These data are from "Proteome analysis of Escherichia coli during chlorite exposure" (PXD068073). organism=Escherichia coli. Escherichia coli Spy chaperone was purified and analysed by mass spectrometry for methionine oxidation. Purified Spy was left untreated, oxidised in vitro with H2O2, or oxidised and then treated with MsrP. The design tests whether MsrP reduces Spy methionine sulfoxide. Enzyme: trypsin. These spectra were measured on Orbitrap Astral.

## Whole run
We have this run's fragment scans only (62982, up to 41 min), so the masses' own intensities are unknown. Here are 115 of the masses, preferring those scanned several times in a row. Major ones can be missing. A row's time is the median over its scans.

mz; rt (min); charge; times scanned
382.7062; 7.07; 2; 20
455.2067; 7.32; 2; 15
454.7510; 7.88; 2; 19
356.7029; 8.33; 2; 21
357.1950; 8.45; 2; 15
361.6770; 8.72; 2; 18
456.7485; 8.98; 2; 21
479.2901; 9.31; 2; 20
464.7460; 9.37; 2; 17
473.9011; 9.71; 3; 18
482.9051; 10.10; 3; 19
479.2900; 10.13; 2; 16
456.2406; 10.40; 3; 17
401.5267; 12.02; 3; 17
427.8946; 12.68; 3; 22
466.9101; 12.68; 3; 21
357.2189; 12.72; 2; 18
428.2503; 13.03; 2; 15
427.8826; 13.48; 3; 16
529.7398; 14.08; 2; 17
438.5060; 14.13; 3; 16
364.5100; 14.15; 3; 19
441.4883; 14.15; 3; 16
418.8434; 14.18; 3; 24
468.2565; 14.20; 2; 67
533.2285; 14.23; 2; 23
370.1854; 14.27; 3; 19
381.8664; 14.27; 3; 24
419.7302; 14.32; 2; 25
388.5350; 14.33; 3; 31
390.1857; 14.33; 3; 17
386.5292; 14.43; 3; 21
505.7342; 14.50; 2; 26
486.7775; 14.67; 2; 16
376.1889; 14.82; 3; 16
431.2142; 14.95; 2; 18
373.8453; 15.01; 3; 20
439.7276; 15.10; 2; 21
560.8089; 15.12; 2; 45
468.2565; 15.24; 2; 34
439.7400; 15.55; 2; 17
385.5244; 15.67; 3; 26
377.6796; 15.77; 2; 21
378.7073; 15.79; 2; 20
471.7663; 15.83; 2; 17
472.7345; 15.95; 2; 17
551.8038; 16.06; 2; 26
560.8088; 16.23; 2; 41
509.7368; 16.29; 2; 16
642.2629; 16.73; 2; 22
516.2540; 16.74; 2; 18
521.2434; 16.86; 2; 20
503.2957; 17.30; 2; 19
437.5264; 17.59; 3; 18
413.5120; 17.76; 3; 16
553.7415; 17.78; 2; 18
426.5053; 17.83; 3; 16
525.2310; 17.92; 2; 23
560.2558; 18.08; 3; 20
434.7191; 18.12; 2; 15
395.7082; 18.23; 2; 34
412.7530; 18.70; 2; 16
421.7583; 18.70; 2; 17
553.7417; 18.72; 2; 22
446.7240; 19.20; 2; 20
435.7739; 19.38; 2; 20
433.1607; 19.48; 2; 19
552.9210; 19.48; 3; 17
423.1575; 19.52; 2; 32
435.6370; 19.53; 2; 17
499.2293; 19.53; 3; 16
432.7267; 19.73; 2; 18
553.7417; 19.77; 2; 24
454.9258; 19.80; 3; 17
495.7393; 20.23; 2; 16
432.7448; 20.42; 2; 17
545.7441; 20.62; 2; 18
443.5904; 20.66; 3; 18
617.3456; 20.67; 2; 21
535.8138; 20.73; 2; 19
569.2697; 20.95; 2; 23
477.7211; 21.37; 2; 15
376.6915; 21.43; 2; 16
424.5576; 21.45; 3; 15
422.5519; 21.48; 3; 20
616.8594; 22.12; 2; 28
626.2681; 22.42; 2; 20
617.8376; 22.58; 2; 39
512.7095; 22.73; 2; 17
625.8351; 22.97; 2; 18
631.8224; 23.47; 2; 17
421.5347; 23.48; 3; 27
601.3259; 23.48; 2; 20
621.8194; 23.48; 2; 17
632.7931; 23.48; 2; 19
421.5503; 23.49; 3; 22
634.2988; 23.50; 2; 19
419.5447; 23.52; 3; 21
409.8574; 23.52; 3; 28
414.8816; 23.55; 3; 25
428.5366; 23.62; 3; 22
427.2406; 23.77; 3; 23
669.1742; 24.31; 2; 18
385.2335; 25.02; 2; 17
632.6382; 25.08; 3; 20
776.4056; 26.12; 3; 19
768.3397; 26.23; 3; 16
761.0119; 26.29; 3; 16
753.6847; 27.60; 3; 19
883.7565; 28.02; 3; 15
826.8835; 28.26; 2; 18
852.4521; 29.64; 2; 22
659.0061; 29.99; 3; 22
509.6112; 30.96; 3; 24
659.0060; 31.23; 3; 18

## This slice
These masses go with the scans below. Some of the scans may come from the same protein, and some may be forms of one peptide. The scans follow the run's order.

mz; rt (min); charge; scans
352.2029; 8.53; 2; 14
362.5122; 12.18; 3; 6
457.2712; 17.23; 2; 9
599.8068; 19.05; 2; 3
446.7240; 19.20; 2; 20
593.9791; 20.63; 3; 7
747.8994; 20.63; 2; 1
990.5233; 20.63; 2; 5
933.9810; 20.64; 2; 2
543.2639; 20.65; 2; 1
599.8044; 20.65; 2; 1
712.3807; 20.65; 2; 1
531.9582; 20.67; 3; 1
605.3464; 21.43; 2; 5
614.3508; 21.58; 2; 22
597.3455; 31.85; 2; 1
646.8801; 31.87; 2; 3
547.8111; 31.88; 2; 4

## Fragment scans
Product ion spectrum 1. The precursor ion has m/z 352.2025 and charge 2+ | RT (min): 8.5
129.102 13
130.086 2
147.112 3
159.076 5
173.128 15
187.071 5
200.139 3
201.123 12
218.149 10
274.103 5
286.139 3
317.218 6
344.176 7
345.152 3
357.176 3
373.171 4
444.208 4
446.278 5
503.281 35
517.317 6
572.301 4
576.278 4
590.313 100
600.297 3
Candidate peptides:
1. ISGEVAK [firm, 99%]
Labelled peaks: {"129.102": "y1-H2O", "130.086": "y1-NH3", "147.112": "y1", "159.076": "int(GE-CO)", "173.128": "a2", "187.071": "int(GE)", "200.139": "y2-H2O", "201.123": "b2", "218.149": "y2", "274.103": "int(SGE)", "286.139": "int(GEV)", "317.218": "y3", "357.176": "int(GEVA)", "373.171": "int(SGEV)", "503.281": "y5", "572.301": "y6-H2O", "590.313": "y6"}

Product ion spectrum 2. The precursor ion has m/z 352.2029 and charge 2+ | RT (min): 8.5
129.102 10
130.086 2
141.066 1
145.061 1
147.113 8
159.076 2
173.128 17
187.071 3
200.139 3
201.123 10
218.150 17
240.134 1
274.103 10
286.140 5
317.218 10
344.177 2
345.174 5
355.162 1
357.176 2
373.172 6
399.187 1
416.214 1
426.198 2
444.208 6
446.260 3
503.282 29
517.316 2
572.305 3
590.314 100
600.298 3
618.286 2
The same precursor as scan 1 and at about the same time. Shared peaks include that scan's b2, y1, y2, y3, y5 and y6.
Candidate peptides:
1. ISGEVAK [firm, 99%]
Labelled peaks: {"129.102": "y1-H2O", "130.086": "y1-NH3", "145.061": "int(SG)", "147.113": "y1", "159.076": "int(GE-CO)", "173.128": "a2", "187.071": "int(GE)", "200.139": "y2-H2O", "201.123": "b2", "218.150": "y2", "240.134": "b3-H2O", "274.103": "int(SGE)", "286.140": "int(GEV)", "317.218": "y3", "357.176": "int(GEVA)", "373.172": "int(SGEV)", "446.260": "y4", "503.282": "y5", "572.305": "y6-H2O", "590.314": "y6"}

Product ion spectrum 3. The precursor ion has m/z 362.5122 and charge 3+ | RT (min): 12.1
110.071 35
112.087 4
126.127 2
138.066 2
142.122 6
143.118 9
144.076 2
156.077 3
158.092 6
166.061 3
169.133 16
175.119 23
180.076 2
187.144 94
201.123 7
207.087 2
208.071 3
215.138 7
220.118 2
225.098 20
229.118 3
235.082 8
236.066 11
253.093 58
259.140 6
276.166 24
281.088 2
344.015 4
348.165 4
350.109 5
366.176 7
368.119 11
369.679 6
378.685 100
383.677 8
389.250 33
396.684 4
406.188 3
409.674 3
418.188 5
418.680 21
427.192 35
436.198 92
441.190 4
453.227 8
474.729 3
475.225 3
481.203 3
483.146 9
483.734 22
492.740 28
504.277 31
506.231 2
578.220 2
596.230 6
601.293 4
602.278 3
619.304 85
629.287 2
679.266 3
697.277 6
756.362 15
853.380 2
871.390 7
Candidate peptides:
1. TLDHDDLTR [firm, 99%]
Labelled peaks: {"110.071": "immonium H", "112.087": "immonium R-NH3", "158.092": "y1-NH3", "175.119": "y1", "187.144": "a2", "201.123": "int(LD-CO)", "215.138": "b2", "225.098": "int(DH-CO)", "229.118": "int(LD)", "253.093": "int(DH)", "259.140": "y2-NH3", "276.166": "y2", "366.176": "int(LDH)", "368.119": "int(DHD)", "369.679": "y6-H2O²⁺", "378.685": "y6²⁺", "389.250": "y3", "396.684": "b7-H2O²⁺", "427.192": "y7-H2O²⁺", "436.198": "y7²⁺", "481.203": "int(LDHD)", "483.146": "int(DHDD)", "483.734": "y8-H2O²⁺", "492.740": "y8²⁺", "504.277": "y4", "601.293": "y5-H2O", "602.278": "y5-NH3", "619.304": "y5", "679.266": "b6-H2O", "697.277": "b6", "756.362": "y6", "853.380": "y7-H2O", "871.390": "y7"}

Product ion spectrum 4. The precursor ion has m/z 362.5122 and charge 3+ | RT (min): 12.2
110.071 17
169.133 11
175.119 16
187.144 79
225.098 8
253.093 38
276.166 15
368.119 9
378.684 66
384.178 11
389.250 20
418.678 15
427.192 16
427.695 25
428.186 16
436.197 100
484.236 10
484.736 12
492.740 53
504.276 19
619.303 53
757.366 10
Same precursor as scan 3 and at about the same time. Recurring here: that scan's y1, y2, y3, y4, y5, y6²⁺, y7²⁺ and y8²⁺.
Candidate peptides:
1. TLDHDDLTR [firm, 99%]
Labelled peaks: {"110.071": "immonium H", "175.119": "y1", "187.144": "a2", "225.098": "int(DH-CO)", "253.093": "int(DH)", "276.166": "y2", "368.119": "int(DHD)", "378.684": "y6²⁺", "389.250": "y3", "427.192": "y7-H2O²⁺", "436.197": "y7²⁺", "492.740": "y8²⁺", "504.276": "y4", "619.303": "y5"}

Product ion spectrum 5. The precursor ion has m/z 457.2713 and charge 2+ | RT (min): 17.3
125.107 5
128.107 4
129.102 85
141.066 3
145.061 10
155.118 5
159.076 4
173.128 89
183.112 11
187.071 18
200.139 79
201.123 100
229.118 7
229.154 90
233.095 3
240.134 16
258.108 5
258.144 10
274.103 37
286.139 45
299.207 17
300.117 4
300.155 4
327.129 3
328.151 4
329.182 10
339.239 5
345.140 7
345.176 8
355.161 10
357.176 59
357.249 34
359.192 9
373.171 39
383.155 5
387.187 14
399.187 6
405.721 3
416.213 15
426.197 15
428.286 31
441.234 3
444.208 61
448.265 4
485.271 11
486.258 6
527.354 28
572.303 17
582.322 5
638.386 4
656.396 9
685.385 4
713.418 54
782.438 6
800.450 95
Against scan 2, this peptide measures about 210.14 Da heavier. The peaks in common include scan 2's b2. Moved by the same mass: that scan's y1 to 357.249 (y3 here), y2 to 428.286 (y4 here), y3 to 527.354 (y5 here), y4 to 656.396 (y6 here), y5 to 713.418 (y7 here).
Candidate peptides:
1. ISGEVAKPL [firm, 99%]
Labelled peaks: {"145.061": "int(SG)", "159.076": "int(GE-CO)", "173.128": "a2", "183.112": "b2-H2O", "187.071": "int(GE)", "200.139": "int(AK)", "201.123": "b2", "229.118": "int(EV)", "229.154": "y2", "240.134": "b3-H2O", "258.144": "b3", "274.103": "int(SGE)", "286.139": "int(GEV)", "299.207": "int(VAK)", "300.155": "int(EVA)", "339.239": "y3-H2O", "357.176": "int(GEVA)", "357.249": "y3", "359.192": "a4", "373.171": "int(SGEV)", "387.187": "b4", "428.286": "y4", "448.265": "prec-H2O²⁺", "486.258": "b5", "527.354": "y5", "638.386": "y6-H2O", "656.396": "y6", "685.385": "b7", "713.418": "y7", "782.438": "b8", "800.450": "y8"}

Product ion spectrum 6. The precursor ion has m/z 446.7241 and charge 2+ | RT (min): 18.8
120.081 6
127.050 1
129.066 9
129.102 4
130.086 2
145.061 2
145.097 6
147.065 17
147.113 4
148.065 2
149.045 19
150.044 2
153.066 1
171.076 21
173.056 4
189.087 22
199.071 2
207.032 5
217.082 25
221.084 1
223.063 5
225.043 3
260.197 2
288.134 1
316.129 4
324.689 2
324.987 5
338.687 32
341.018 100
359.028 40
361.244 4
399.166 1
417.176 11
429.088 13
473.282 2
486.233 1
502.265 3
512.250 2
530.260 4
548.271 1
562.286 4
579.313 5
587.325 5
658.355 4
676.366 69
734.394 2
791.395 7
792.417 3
Candidate peptides:
1. TDPW(diox)TLK [good, 90%]
Labelled peaks: {"129.102": "y1-H2O", "130.086": "y1-NH3", "147.113": "y1", "189.087": "a2", "199.071": "b2-H2O", "217.082": "b2", "260.197": "y2", "338.687": "y5²⁺", "361.244": "y3", "399.166": "int(PW(diox)T-H2O)", "417.176": "int(PW(diox)T)", "530.260": "int(PW(diox)TL)", "562.286": "y4-NH3", "579.313": "y4", "658.355": "y5-H2O", "676.366": "y5", "791.395": "y6"}

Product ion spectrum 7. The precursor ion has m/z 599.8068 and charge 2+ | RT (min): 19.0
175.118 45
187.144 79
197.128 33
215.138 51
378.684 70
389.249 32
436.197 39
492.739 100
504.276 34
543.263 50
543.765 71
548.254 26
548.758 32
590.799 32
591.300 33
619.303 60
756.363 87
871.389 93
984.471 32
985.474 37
Compared with scan 3, this peptide measures about 113.08 Da heavier. Recurring here: scan 3's y3, y4, y5, y6, y6²⁺, y7, y7²⁺ and y8²⁺.
Candidate peptides:
1. LTLDHDDLTR [firm, 99%]
Labelled peaks: {"175.118": "y1", "187.144": "a2", "197.128": "b2-H2O", "215.138": "b2", "378.684": "y6²⁺", "389.249": "y3", "436.197": "y7²⁺", "492.739": "y8²⁺", "504.276": "y4", "543.263": "y9²⁺", "590.799": "prec-H2O²⁺", "591.300": "prec-H2O²⁺+i", "619.303": "y5", "756.363": "y6", "871.389": "y7", "984.471": "y8", "985.474": "y8+i"}

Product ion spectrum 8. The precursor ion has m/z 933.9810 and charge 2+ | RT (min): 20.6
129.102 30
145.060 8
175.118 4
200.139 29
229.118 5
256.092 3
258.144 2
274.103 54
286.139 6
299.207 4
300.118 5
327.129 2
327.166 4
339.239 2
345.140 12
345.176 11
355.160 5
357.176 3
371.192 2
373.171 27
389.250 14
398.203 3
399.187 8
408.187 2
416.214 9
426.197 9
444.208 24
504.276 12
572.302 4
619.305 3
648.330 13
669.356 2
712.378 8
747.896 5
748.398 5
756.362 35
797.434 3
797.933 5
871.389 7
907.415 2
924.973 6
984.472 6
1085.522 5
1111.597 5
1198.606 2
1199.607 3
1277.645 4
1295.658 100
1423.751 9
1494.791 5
Relative to scan 7, the neutral mass is about 668.35 Da heavier. Shared peaks include scan 7's y1, y3, y4, y5, y6, y7 and y8.
Candidate peptides:
1. SGEVAKPLTLDHDDLTR [firm, 99%]
Labelled peaks: {"145.060": "b2", "175.118": "y1", "200.139": "int(AK)", "229.118": "int(EV)", "256.092": "b3-H2O", "274.103": "b3", "286.139": "int(GEV)", "299.207": "int(VAK)", "339.239": "int(KPL)", "345.176": "a4", "355.160": "b4-H2O", "357.176": "int(GEVA)", "373.171": "b4", "389.250": "y3", "416.214": "a5", "426.197": "b5-H2O", "444.208": "b5", "504.276": "y4", "572.302": "b6", "619.305": "y5", "648.330": "y11²⁺", "669.356": "b7", "712.378": "y12²⁺", "747.896": "y13²⁺", "748.398": "y13²⁺+i", "756.362": "y6", "797.434": "y14²⁺", "797.933": "y14²⁺+i", "871.389": "y7", "924.973": "prec-H2O²⁺", "984.472": "y8", "1085.522": "y9", "1111.597": "b11", "1198.606": "y10", "1199.607": "y10+i", "1277.645": "y11-H2O", "1295.658": "y11", "1423.751": "y12", "1494.791": "y13"}

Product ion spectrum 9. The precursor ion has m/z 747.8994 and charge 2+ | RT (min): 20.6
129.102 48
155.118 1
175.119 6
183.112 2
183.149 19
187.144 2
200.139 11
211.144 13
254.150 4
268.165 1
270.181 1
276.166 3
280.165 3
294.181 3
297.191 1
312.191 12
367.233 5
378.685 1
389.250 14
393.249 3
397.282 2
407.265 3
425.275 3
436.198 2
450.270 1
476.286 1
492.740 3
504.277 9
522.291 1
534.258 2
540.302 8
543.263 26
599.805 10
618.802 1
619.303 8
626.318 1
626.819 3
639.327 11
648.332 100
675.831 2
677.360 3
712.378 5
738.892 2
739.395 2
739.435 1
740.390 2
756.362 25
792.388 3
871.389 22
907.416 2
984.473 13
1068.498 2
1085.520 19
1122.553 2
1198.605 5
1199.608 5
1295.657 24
Compared with scan 7, this peptide measures about 296.19 Da heavier. Shared peaks include that scan's y5, y6, y6²⁺, y7, y7²⁺, y8, y8²⁺ and y9²⁺.
Candidate peptides:
1. AKPLTLDHDDLTR [firm, 99%]
Labelled peaks: {"175.119": "y1", "183.112": "b2-NH3", "183.149": "int(PL-CO)", "200.139": "b2", "211.144": "int(PL)", "276.166": "y2", "280.165": "b3-NH3", "294.181": "int(PLT-H2O)", "297.191": "b3", "312.191": "int(PLT)", "378.685": "y6²⁺", "389.250": "y3", "393.249": "b4-NH3", "425.275": "int(PLTL)", "436.198": "y7²⁺", "492.740": "y8²⁺", "504.277": "y4", "534.258": "y9-H2O²⁺", "540.302": "int(PLTLD)", "543.263": "y9²⁺", "599.805": "y10²⁺", "619.303": "y5", "639.327": "y11-H2O²⁺", "648.332": "y11²⁺", "677.360": "int(PLTLDH)", "712.378": "y12²⁺", "738.892": "prec-H2O²⁺", "739.395": "prec-H2O²⁺+i", "739.435": "b7", "756.362": "y6", "871.389": "y7", "984.473": "y8", "1068.498": "y9-NH3", "1085.520": "y9", "1198.605": "y10", "1199.608": "y10+i", "1295.657": "y11"}

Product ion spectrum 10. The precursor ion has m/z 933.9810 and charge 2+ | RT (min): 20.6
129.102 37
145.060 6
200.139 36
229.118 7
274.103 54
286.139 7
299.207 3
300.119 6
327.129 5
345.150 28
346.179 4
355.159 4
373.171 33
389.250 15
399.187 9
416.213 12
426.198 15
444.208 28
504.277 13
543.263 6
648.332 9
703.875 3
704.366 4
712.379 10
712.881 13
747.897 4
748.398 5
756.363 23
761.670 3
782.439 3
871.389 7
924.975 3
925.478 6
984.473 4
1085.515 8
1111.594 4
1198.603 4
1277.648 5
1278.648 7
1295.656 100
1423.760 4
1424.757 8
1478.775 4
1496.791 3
The same precursor as scan 8 and at about the same time. Recurring here: scan 8's y8, y9, y10, y11, y11²⁺, y12, y12²⁺ and y13²⁺.
Candidate peptides:
1. SGEVAKPLTLDHDDLTR [firm, 99%]
Labelled peaks: {"145.060": "b2", "200.139": "int(AK)", "229.118": "int(EV)", "274.103": "b3", "286.139": "int(GEV)", "299.207": "int(VAK)", "355.159": "b4-H2O", "373.171": "b4", "389.250": "y3", "416.213": "a5", "426.198": "b5-H2O", "444.208": "b5", "504.277": "y4", "543.263": "y9²⁺", "648.332": "y11²⁺", "712.379": "y12²⁺", "712.881": "y12²⁺+i", "747.897": "y13²⁺", "748.398": "y13²⁺+i", "756.363": "y6", "782.439": "b8", "871.389": "y7", "924.975": "prec-H2O²⁺", "925.478": "prec-H2O²⁺+i", "984.473": "y8", "1085.515": "y9", "1111.594": "b11", "1198.603": "y10", "1277.648": "y11-H2O", "1278.648": "y11-H2O+i", "1295.656": "y11", "1423.760": "y12"}

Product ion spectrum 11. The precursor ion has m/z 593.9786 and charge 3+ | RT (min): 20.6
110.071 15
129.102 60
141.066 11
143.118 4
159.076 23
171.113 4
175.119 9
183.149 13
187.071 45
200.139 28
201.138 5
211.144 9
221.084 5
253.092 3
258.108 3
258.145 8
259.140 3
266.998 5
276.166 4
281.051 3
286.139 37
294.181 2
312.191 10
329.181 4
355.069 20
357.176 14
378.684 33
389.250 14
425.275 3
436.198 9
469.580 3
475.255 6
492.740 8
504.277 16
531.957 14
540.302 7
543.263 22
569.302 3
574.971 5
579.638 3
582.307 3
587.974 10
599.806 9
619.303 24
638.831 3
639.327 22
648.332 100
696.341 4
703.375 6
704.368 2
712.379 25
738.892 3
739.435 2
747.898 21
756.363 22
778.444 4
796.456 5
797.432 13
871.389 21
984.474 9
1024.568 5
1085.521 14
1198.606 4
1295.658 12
Relative to scan 8, the neutral mass is about 87.03 Da lighter. Shared peaks include that scan's y8, y9, y10, y11, y11²⁺, y12²⁺, y13²⁺ and y14²⁺. Moved by the same mass: that scan's b3 to 187.071 (b2 here), b4 to 286.139 (b3 here), b5 to 357.176 (b4 here), b11 to 1024.568 (b10 here).
Candidate peptides:
1. GEVAKPLTLDHDDLTR [firm, 99%]
Labelled peaks: {"110.071": "immonium H", "143.118": "int(VA-CO)", "159.076": "a2", "171.113": "int(VA)", "175.119": "y1", "183.149": "int(PL-CO)", "187.071": "b2", "200.139": "int(AK)", "211.144": "int(PL)", "253.092": "int(DH)", "258.145": "a3", "259.140": "y2-NH3", "276.166": "y2", "286.139": "b3", "294.181": "int(PLT-H2O)", "312.191": "int(PLT)", "329.181": "a4", "357.176": "b4", "378.684": "y6²⁺", "389.250": "y3", "425.275": "int(PLTL)", "436.198": "y7²⁺", "492.740": "y8²⁺", "504.277": "y4", "531.957": "y14³⁺", "540.302": "int(PLTLD)", "543.263": "y9²⁺", "574.971": "y15³⁺", "587.974": "prec-H2O³⁺", "599.806": "y10²⁺", "619.303": "y5", "638.831": "b12²⁺", "639.327": "y11-H2O²⁺", "648.332": "y11²⁺", "696.341": "b13²⁺", "703.375": "y12-H2O²⁺", "712.379": "y12²⁺", "738.892": "y13-H2O²⁺", "747.898": "y13²⁺", "756.363": "y6", "778.444": "b8-H2O", "796.456": "b8", "797.432": "y14²⁺", "871.389": "y7", "984.474": "y8", "1024.568": "b10", "1085.521": "y9", "1198.606": "y10", "1295.658": "y11"}

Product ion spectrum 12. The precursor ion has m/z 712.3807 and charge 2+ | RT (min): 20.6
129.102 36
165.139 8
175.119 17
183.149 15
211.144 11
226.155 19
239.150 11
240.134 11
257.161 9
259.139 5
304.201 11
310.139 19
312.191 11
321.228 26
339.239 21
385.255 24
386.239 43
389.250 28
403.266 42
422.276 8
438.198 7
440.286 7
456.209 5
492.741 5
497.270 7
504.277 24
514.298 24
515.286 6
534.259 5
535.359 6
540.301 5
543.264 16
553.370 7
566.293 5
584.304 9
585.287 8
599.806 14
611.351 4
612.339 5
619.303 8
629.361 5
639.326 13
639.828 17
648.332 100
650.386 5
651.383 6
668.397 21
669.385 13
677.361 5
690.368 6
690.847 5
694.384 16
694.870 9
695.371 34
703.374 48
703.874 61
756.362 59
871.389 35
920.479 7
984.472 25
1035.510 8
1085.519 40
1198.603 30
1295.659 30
Compared with scan 9, this peptide measures about 71.04 Da lighter. Recurring here: that scan's y8, y8²⁺, y9, y9²⁺, y10, y10²⁺, y11 and y11²⁺. Shifted by that mass: that scan's b3 to 226.155 (b2 here), b7 to 668.397 (b6 here).
Candidate peptides:
1. KPLTLDHDDLTR [firm, 99%]
Labelled peaks: {"175.119": "y1", "183.149": "int(PL-CO)", "211.144": "int(PL)", "226.155": "b2", "259.139": "y2-NH3", "312.191": "int(PLT)", "321.228": "b3-H2O", "339.239": "b3", "389.250": "y3", "422.276": "b4-H2O", "440.286": "b4", "492.741": "y8²⁺", "504.277": "y4", "534.259": "y9-H2O²⁺", "535.359": "b5-H2O", "540.301": "int(PLTLD)", "543.264": "y9²⁺", "553.370": "b5", "599.806": "y10²⁺", "619.303": "y5", "639.326": "y11-H2O²⁺", "639.828": "y11-H2O²⁺+i", "648.332": "y11²⁺", "650.386": "b6-H2O", "668.397": "b6", "677.361": "int(PLTLDH)", "703.374": "prec-H2O²⁺", "703.874": "prec-H2O²⁺+i", "756.362": "y6", "871.389": "y7", "920.479": "b8", "984.472": "y8", "1035.510": "b9", "1085.519": "y9", "1198.603": "y10", "1295.659": "y11"}

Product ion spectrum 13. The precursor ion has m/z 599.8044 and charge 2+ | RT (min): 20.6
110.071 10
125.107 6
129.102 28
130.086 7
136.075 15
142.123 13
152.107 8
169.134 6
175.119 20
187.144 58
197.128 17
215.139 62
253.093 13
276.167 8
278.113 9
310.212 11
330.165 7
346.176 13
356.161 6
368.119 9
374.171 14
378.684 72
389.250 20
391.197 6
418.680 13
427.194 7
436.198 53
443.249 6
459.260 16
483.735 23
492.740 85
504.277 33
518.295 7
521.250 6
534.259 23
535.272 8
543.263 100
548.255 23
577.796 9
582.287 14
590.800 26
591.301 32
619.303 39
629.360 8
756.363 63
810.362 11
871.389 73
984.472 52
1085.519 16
Same precursor as scan 7, but 2 min later. Shared peaks include scan 7's y5, y6, y6²⁺, y7, y7²⁺, y8, y8²⁺ and y9²⁺.
Candidate peptides:
1. LTLDHDDLTR [firm, 99%]
Labelled peaks: {"110.071": "immonium H", "175.119": "y1", "187.144": "a2", "197.128": "b2-H2O", "215.139": "b2", "253.093": "int(DH)", "276.167": "y2", "310.212": "b3-H2O", "330.165": "int(TLD)", "368.119": "int(DHD)", "378.684": "y6²⁺", "389.250": "y3", "427.194": "y7-H2O²⁺", "436.198": "y7²⁺", "443.249": "b4", "483.735": "y8-H2O²⁺", "492.740": "y8²⁺", "504.277": "y4", "534.259": "y9-H2O²⁺", "543.263": "y9²⁺", "590.800": "prec-H2O²⁺", "591.301": "prec-H2O²⁺+i", "619.303": "y5", "756.363": "y6", "810.362": "b7", "871.389": "y7", "984.472": "y8", "1085.519": "y9"}

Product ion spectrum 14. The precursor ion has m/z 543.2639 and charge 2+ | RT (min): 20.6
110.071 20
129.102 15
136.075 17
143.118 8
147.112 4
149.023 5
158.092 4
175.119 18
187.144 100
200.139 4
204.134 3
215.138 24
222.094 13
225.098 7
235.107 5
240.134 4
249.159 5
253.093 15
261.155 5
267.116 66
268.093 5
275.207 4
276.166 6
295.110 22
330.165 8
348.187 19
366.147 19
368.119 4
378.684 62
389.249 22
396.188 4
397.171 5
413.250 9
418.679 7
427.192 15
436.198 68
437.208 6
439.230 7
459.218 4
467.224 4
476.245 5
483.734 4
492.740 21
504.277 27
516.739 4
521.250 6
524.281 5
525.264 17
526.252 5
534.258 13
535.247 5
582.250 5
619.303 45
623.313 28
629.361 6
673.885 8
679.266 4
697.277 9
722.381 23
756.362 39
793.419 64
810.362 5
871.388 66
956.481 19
The same neutral mass as scan 3, in a different charge state, but 9 min later. Recurring here: scan 3's y3, y4, y5, y6, y6²⁺, y7, y7²⁺ and y8²⁺.
Candidate peptides:
1. TLDHDDLTR [firm, 99%]
Labelled peaks: {"110.071": "immonium H", "158.092": "y1-NH3", "175.119": "y1", "187.144": "a2", "215.138": "b2", "225.098": "int(DH-CO)", "253.093": "int(DH)", "276.166": "y2", "330.165": "b3", "368.119": "int(DHD)", "378.684": "y6²⁺", "389.249": "y3", "427.192": "y7-H2O²⁺", "436.198": "y7²⁺", "439.230": "a4", "467.224": "b4", "483.734": "y8-H2O²⁺", "492.740": "y8²⁺", "504.277": "y4", "534.258": "prec-H2O²⁺", "582.250": "b5", "619.303": "y5", "679.266": "b6-H2O", "697.277": "b6", "756.362": "y6", "810.362": "b7", "871.388": "y7"}

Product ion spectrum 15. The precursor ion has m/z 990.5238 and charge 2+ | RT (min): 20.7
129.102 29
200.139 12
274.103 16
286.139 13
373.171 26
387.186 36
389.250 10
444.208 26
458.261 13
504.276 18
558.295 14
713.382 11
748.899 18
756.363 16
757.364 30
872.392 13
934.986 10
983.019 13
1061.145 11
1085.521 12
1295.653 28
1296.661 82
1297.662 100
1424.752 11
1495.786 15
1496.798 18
Against scan 8, the neutral mass is about 113.09 Da heavier. Recurring here: scan 8's y3, y4, y6, y9 and y11. Moved by the same mass: that scan's b3 to 387.186 (b4 here).
Candidate peptides:
1. ISGEVAKPLTLDHDDLTR [good, 90%]
Labelled peaks: {"387.186": "b4", "389.250": "y3", "504.276": "y4", "756.363": "y6", "1085.521": "y9", "1295.653": "y11"}

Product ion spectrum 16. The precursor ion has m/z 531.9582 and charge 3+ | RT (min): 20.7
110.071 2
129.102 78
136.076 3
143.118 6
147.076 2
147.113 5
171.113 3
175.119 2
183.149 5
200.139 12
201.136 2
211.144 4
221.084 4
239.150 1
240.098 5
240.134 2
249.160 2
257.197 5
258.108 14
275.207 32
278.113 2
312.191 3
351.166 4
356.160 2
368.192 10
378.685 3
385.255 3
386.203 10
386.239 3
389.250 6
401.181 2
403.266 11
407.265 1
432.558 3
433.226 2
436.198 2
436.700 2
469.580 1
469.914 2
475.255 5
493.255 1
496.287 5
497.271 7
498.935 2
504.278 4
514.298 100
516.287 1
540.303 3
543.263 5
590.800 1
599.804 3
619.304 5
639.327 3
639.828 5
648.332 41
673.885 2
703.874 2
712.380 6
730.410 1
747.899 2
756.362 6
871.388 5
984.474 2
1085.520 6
Compared with scan 9, this peptide measures about 99.07 Da heavier. The peaks in common include scan 9's y7, y7²⁺, y8, y9, y9²⁺, y10²⁺, y11²⁺ and y12²⁺.
Candidate peptides:
1. VAKPLTLDHDDLTR [firm, 99%]
Labelled peaks: {"110.071": "immonium H", "143.118": "a2", "171.113": "b2", "175.119": "y1", "312.191": "int(PLT)", "378.685": "y6²⁺", "389.250": "y3", "432.558": "y11³⁺", "436.198": "y7²⁺", "475.255": "y12³⁺", "498.935": "y13³⁺", "504.278": "y4", "540.303": "int(PLTLD)", "543.263": "y9²⁺", "590.800": "y10-H2O²⁺", "599.804": "y10²⁺", "619.304": "y5", "639.327": "y11-H2O²⁺", "639.828": "y11-H2O²⁺+i", "648.332": "y11²⁺", "712.380": "y12²⁺", "747.899": "y13²⁺", "756.362": "y6", "871.388": "y7", "984.474": "y8", "1085.520": "y9"}

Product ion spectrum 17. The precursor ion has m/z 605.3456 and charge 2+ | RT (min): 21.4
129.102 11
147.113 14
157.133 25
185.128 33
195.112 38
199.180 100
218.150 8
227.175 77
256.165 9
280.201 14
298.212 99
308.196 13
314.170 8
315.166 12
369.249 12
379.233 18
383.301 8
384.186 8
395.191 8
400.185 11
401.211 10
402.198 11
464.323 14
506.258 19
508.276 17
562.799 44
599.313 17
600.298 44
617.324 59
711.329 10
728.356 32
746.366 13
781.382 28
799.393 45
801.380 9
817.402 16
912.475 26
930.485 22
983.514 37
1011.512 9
Candidate peptides: no peptide assigned

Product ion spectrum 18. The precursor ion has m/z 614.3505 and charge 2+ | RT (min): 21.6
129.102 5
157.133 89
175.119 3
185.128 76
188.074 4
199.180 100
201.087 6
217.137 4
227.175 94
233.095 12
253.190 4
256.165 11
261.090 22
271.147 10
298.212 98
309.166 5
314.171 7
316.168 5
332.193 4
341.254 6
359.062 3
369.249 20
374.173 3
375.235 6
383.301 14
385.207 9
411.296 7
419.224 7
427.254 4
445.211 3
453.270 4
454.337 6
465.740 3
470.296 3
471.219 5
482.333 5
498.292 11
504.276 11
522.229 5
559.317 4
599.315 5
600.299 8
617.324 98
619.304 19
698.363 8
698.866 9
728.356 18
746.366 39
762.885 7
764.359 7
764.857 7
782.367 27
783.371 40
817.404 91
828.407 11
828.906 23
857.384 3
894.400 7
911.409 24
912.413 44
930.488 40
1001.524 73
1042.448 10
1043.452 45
Candidate peptides:
1. LLALAEPTSNAK [firm, 99%]
Labelled peaks: {"129.102": "y1-H2O", "199.180": "a2", "201.087": "int(AE)", "227.175": "b2", "256.165": "int(ALA)", "298.212": "b3", "309.166": "y6²⁺", "314.171": "int(LAE)", "332.193": "y3", "369.249": "int(LALA)", "383.301": "a4", "385.207": "int(ALAE)", "411.296": "b4", "419.224": "y4", "454.337": "a5", "471.219": "int(PTSNA)", "482.333": "b5", "599.315": "y6-H2O", "600.299": "y6-NH3", "617.324": "y6", "728.356": "y7-H2O", "746.366": "y7", "817.404": "y8", "930.488": "y9", "1001.524": "y10"}
Probable co-eluting peptide: ALMEYDESLR (2+), giving y1 175.119, b2 185.128, b3 316.168, y3 375.235, b4 445.211, y4 504.276, y5 619.304, y6 782.367, y7 911.409, y8 1042.448

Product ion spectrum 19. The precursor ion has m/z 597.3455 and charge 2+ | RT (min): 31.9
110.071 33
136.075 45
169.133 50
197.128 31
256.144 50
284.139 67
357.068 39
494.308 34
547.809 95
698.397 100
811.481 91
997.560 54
Candidate peptides:
1. VPWIGFPLHK [firm, 99%]
Labelled peaks: {"110.071": "immonium H", "169.133": "a2", "197.128": "b2", "256.144": "int(PW-CO)", "284.139": "int(PW)", "494.308": "y4", "547.809": "y9²⁺", "698.397": "y6", "811.481": "y7", "997.560": "y8"}

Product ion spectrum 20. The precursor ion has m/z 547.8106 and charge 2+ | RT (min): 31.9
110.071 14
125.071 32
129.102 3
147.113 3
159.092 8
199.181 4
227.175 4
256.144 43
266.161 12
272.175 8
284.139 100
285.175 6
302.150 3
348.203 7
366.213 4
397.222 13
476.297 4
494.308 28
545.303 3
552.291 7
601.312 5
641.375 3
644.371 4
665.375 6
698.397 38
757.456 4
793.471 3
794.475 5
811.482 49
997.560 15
Against scan 19, the neutral mass is about 99.07 Da lighter. Shared peaks include scan 19's y4, y6, y7 and y8.
Candidate peptides:
1. PWIGFPLHK [firm, 99%]
Labelled peaks: {"110.071": "immonium H", "129.102": "y1-H2O", "147.113": "y1", "159.092": "immonium W", "256.144": "a2", "266.161": "y2-H2O", "284.139": "b2", "302.150": "int(GFP)", "348.203": "int(PLH)", "397.222": "b3", "476.297": "y4-H2O", "494.308": "y4", "601.312": "b5", "641.375": "y5", "698.397": "y6", "811.482": "y7", "997.560": "y8"}

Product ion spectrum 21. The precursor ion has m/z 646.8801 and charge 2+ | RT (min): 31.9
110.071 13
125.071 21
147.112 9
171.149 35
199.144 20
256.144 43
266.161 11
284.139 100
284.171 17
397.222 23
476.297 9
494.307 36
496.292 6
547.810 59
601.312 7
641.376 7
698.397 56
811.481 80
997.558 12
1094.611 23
Against scan 19, this peptide measures about 99.07 Da heavier. The peaks in common include that scan's y4, y6, y7, y8 and y9²⁺.
Candidate peptides:
1. VVPWIGFPLHK [firm, 99%]
Labelled peaks: {"110.071": "immonium H", "147.112": "y1", "171.149": "a2", "199.144": "b2", "256.144": "int(PW-CO)", "266.161": "y2-H2O", "284.139": "int(PW)", "284.171": "y2", "397.222": "int(PWI)", "476.297": "y4-H2O", "494.307": "y4", "496.292": "int(VPWI)", "547.810": "y9²⁺", "601.312": "int(PWIGF)", "641.376": "y5", "698.397": "y6", "811.481": "y7", "997.558": "y8", "1094.611": "y9"}

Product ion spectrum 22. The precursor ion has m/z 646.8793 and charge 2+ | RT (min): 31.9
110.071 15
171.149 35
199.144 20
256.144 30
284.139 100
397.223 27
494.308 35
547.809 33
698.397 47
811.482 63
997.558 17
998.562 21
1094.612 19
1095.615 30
The same precursor as scan 21 and at about the same time. The peaks in common include that scan's b2, y4, y6, y7, y8, y9 and y9²⁺.
Candidate peptides:
1. VVPWIGFPLHK [firm, 99%]
Labelled peaks: {"110.071": "immonium H", "171.149": "a2", "199.144": "b2", "256.144": "int(PW-CO)", "284.139": "int(PW)", "397.223": "int(PWI)", "494.308": "y4", "547.809": "y9²⁺", "698.397": "y6", "811.482": "y7", "997.558": "y8", "998.562": "y8+i", "1094.612": "y9"}

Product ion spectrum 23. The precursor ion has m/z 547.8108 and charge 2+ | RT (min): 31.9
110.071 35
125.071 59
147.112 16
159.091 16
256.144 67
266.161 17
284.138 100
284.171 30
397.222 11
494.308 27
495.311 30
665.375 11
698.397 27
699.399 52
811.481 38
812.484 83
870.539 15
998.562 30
Same precursor as scan 20 and at about the same time. Shared peaks include scan 20's b2, b3, y1, y4, y6 and y7.
Candidate peptides:
1. PWIGFPLHK [firm, 99%]
Labelled peaks: {"110.071": "immonium H", "147.112": "y1", "159.091": "immonium W", "256.144": "a2", "266.161": "y2-H2O", "284.138": "b2", "284.171": "y2", "397.222": "b3", "494.308": "y4", "698.397": "y6", "811.481": "y7"}

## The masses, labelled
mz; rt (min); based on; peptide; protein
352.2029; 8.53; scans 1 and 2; ISGEVAK; msrP
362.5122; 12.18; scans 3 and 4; TLDHDDLTR; msrP
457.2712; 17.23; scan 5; ISGEVAKPL; msrP
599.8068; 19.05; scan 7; LTLDHDDLTR; msrP
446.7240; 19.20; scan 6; TDPW(diox)TLK; msrP
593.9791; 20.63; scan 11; GEVAKPLTLDHDDLTR; msrP
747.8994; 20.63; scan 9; AKPLTLDHDDLTR; msrP
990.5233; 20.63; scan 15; ISGEVAKPLTLDHDDLTR; msrP
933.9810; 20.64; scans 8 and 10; SGEVAKPLTLDHDDLTR; msrP
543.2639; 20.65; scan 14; TLDHDDLTR; msrP
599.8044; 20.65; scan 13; LTLDHDDLTR; msrP
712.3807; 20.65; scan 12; KPLTLDHDDLTR; msrP
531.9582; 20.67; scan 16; VAKPLTLDHDDLTR; msrP
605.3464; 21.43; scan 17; not assigned; -
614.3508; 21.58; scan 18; LLALAEPTSNAK; msrP
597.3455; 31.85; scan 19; VPWIGFPLHK; msrP
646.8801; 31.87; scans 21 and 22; VVPWIGFPLHK; msrP
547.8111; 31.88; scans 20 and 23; PWIGFPLHK; msrP

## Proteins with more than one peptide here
- Scans 1, 2, 3, 4, 5, 6, 7, 8, 9, 10, 11, 12, 13, 14, 15, 16, 18, 19, 20, 21, 22 and 23: 15 peptides of Protein-methionine-sulfoxide reductase catalytic subunit MsrP (msrP, P76342). These scans cover residues 109-133 and 153-175 of its 334 residues.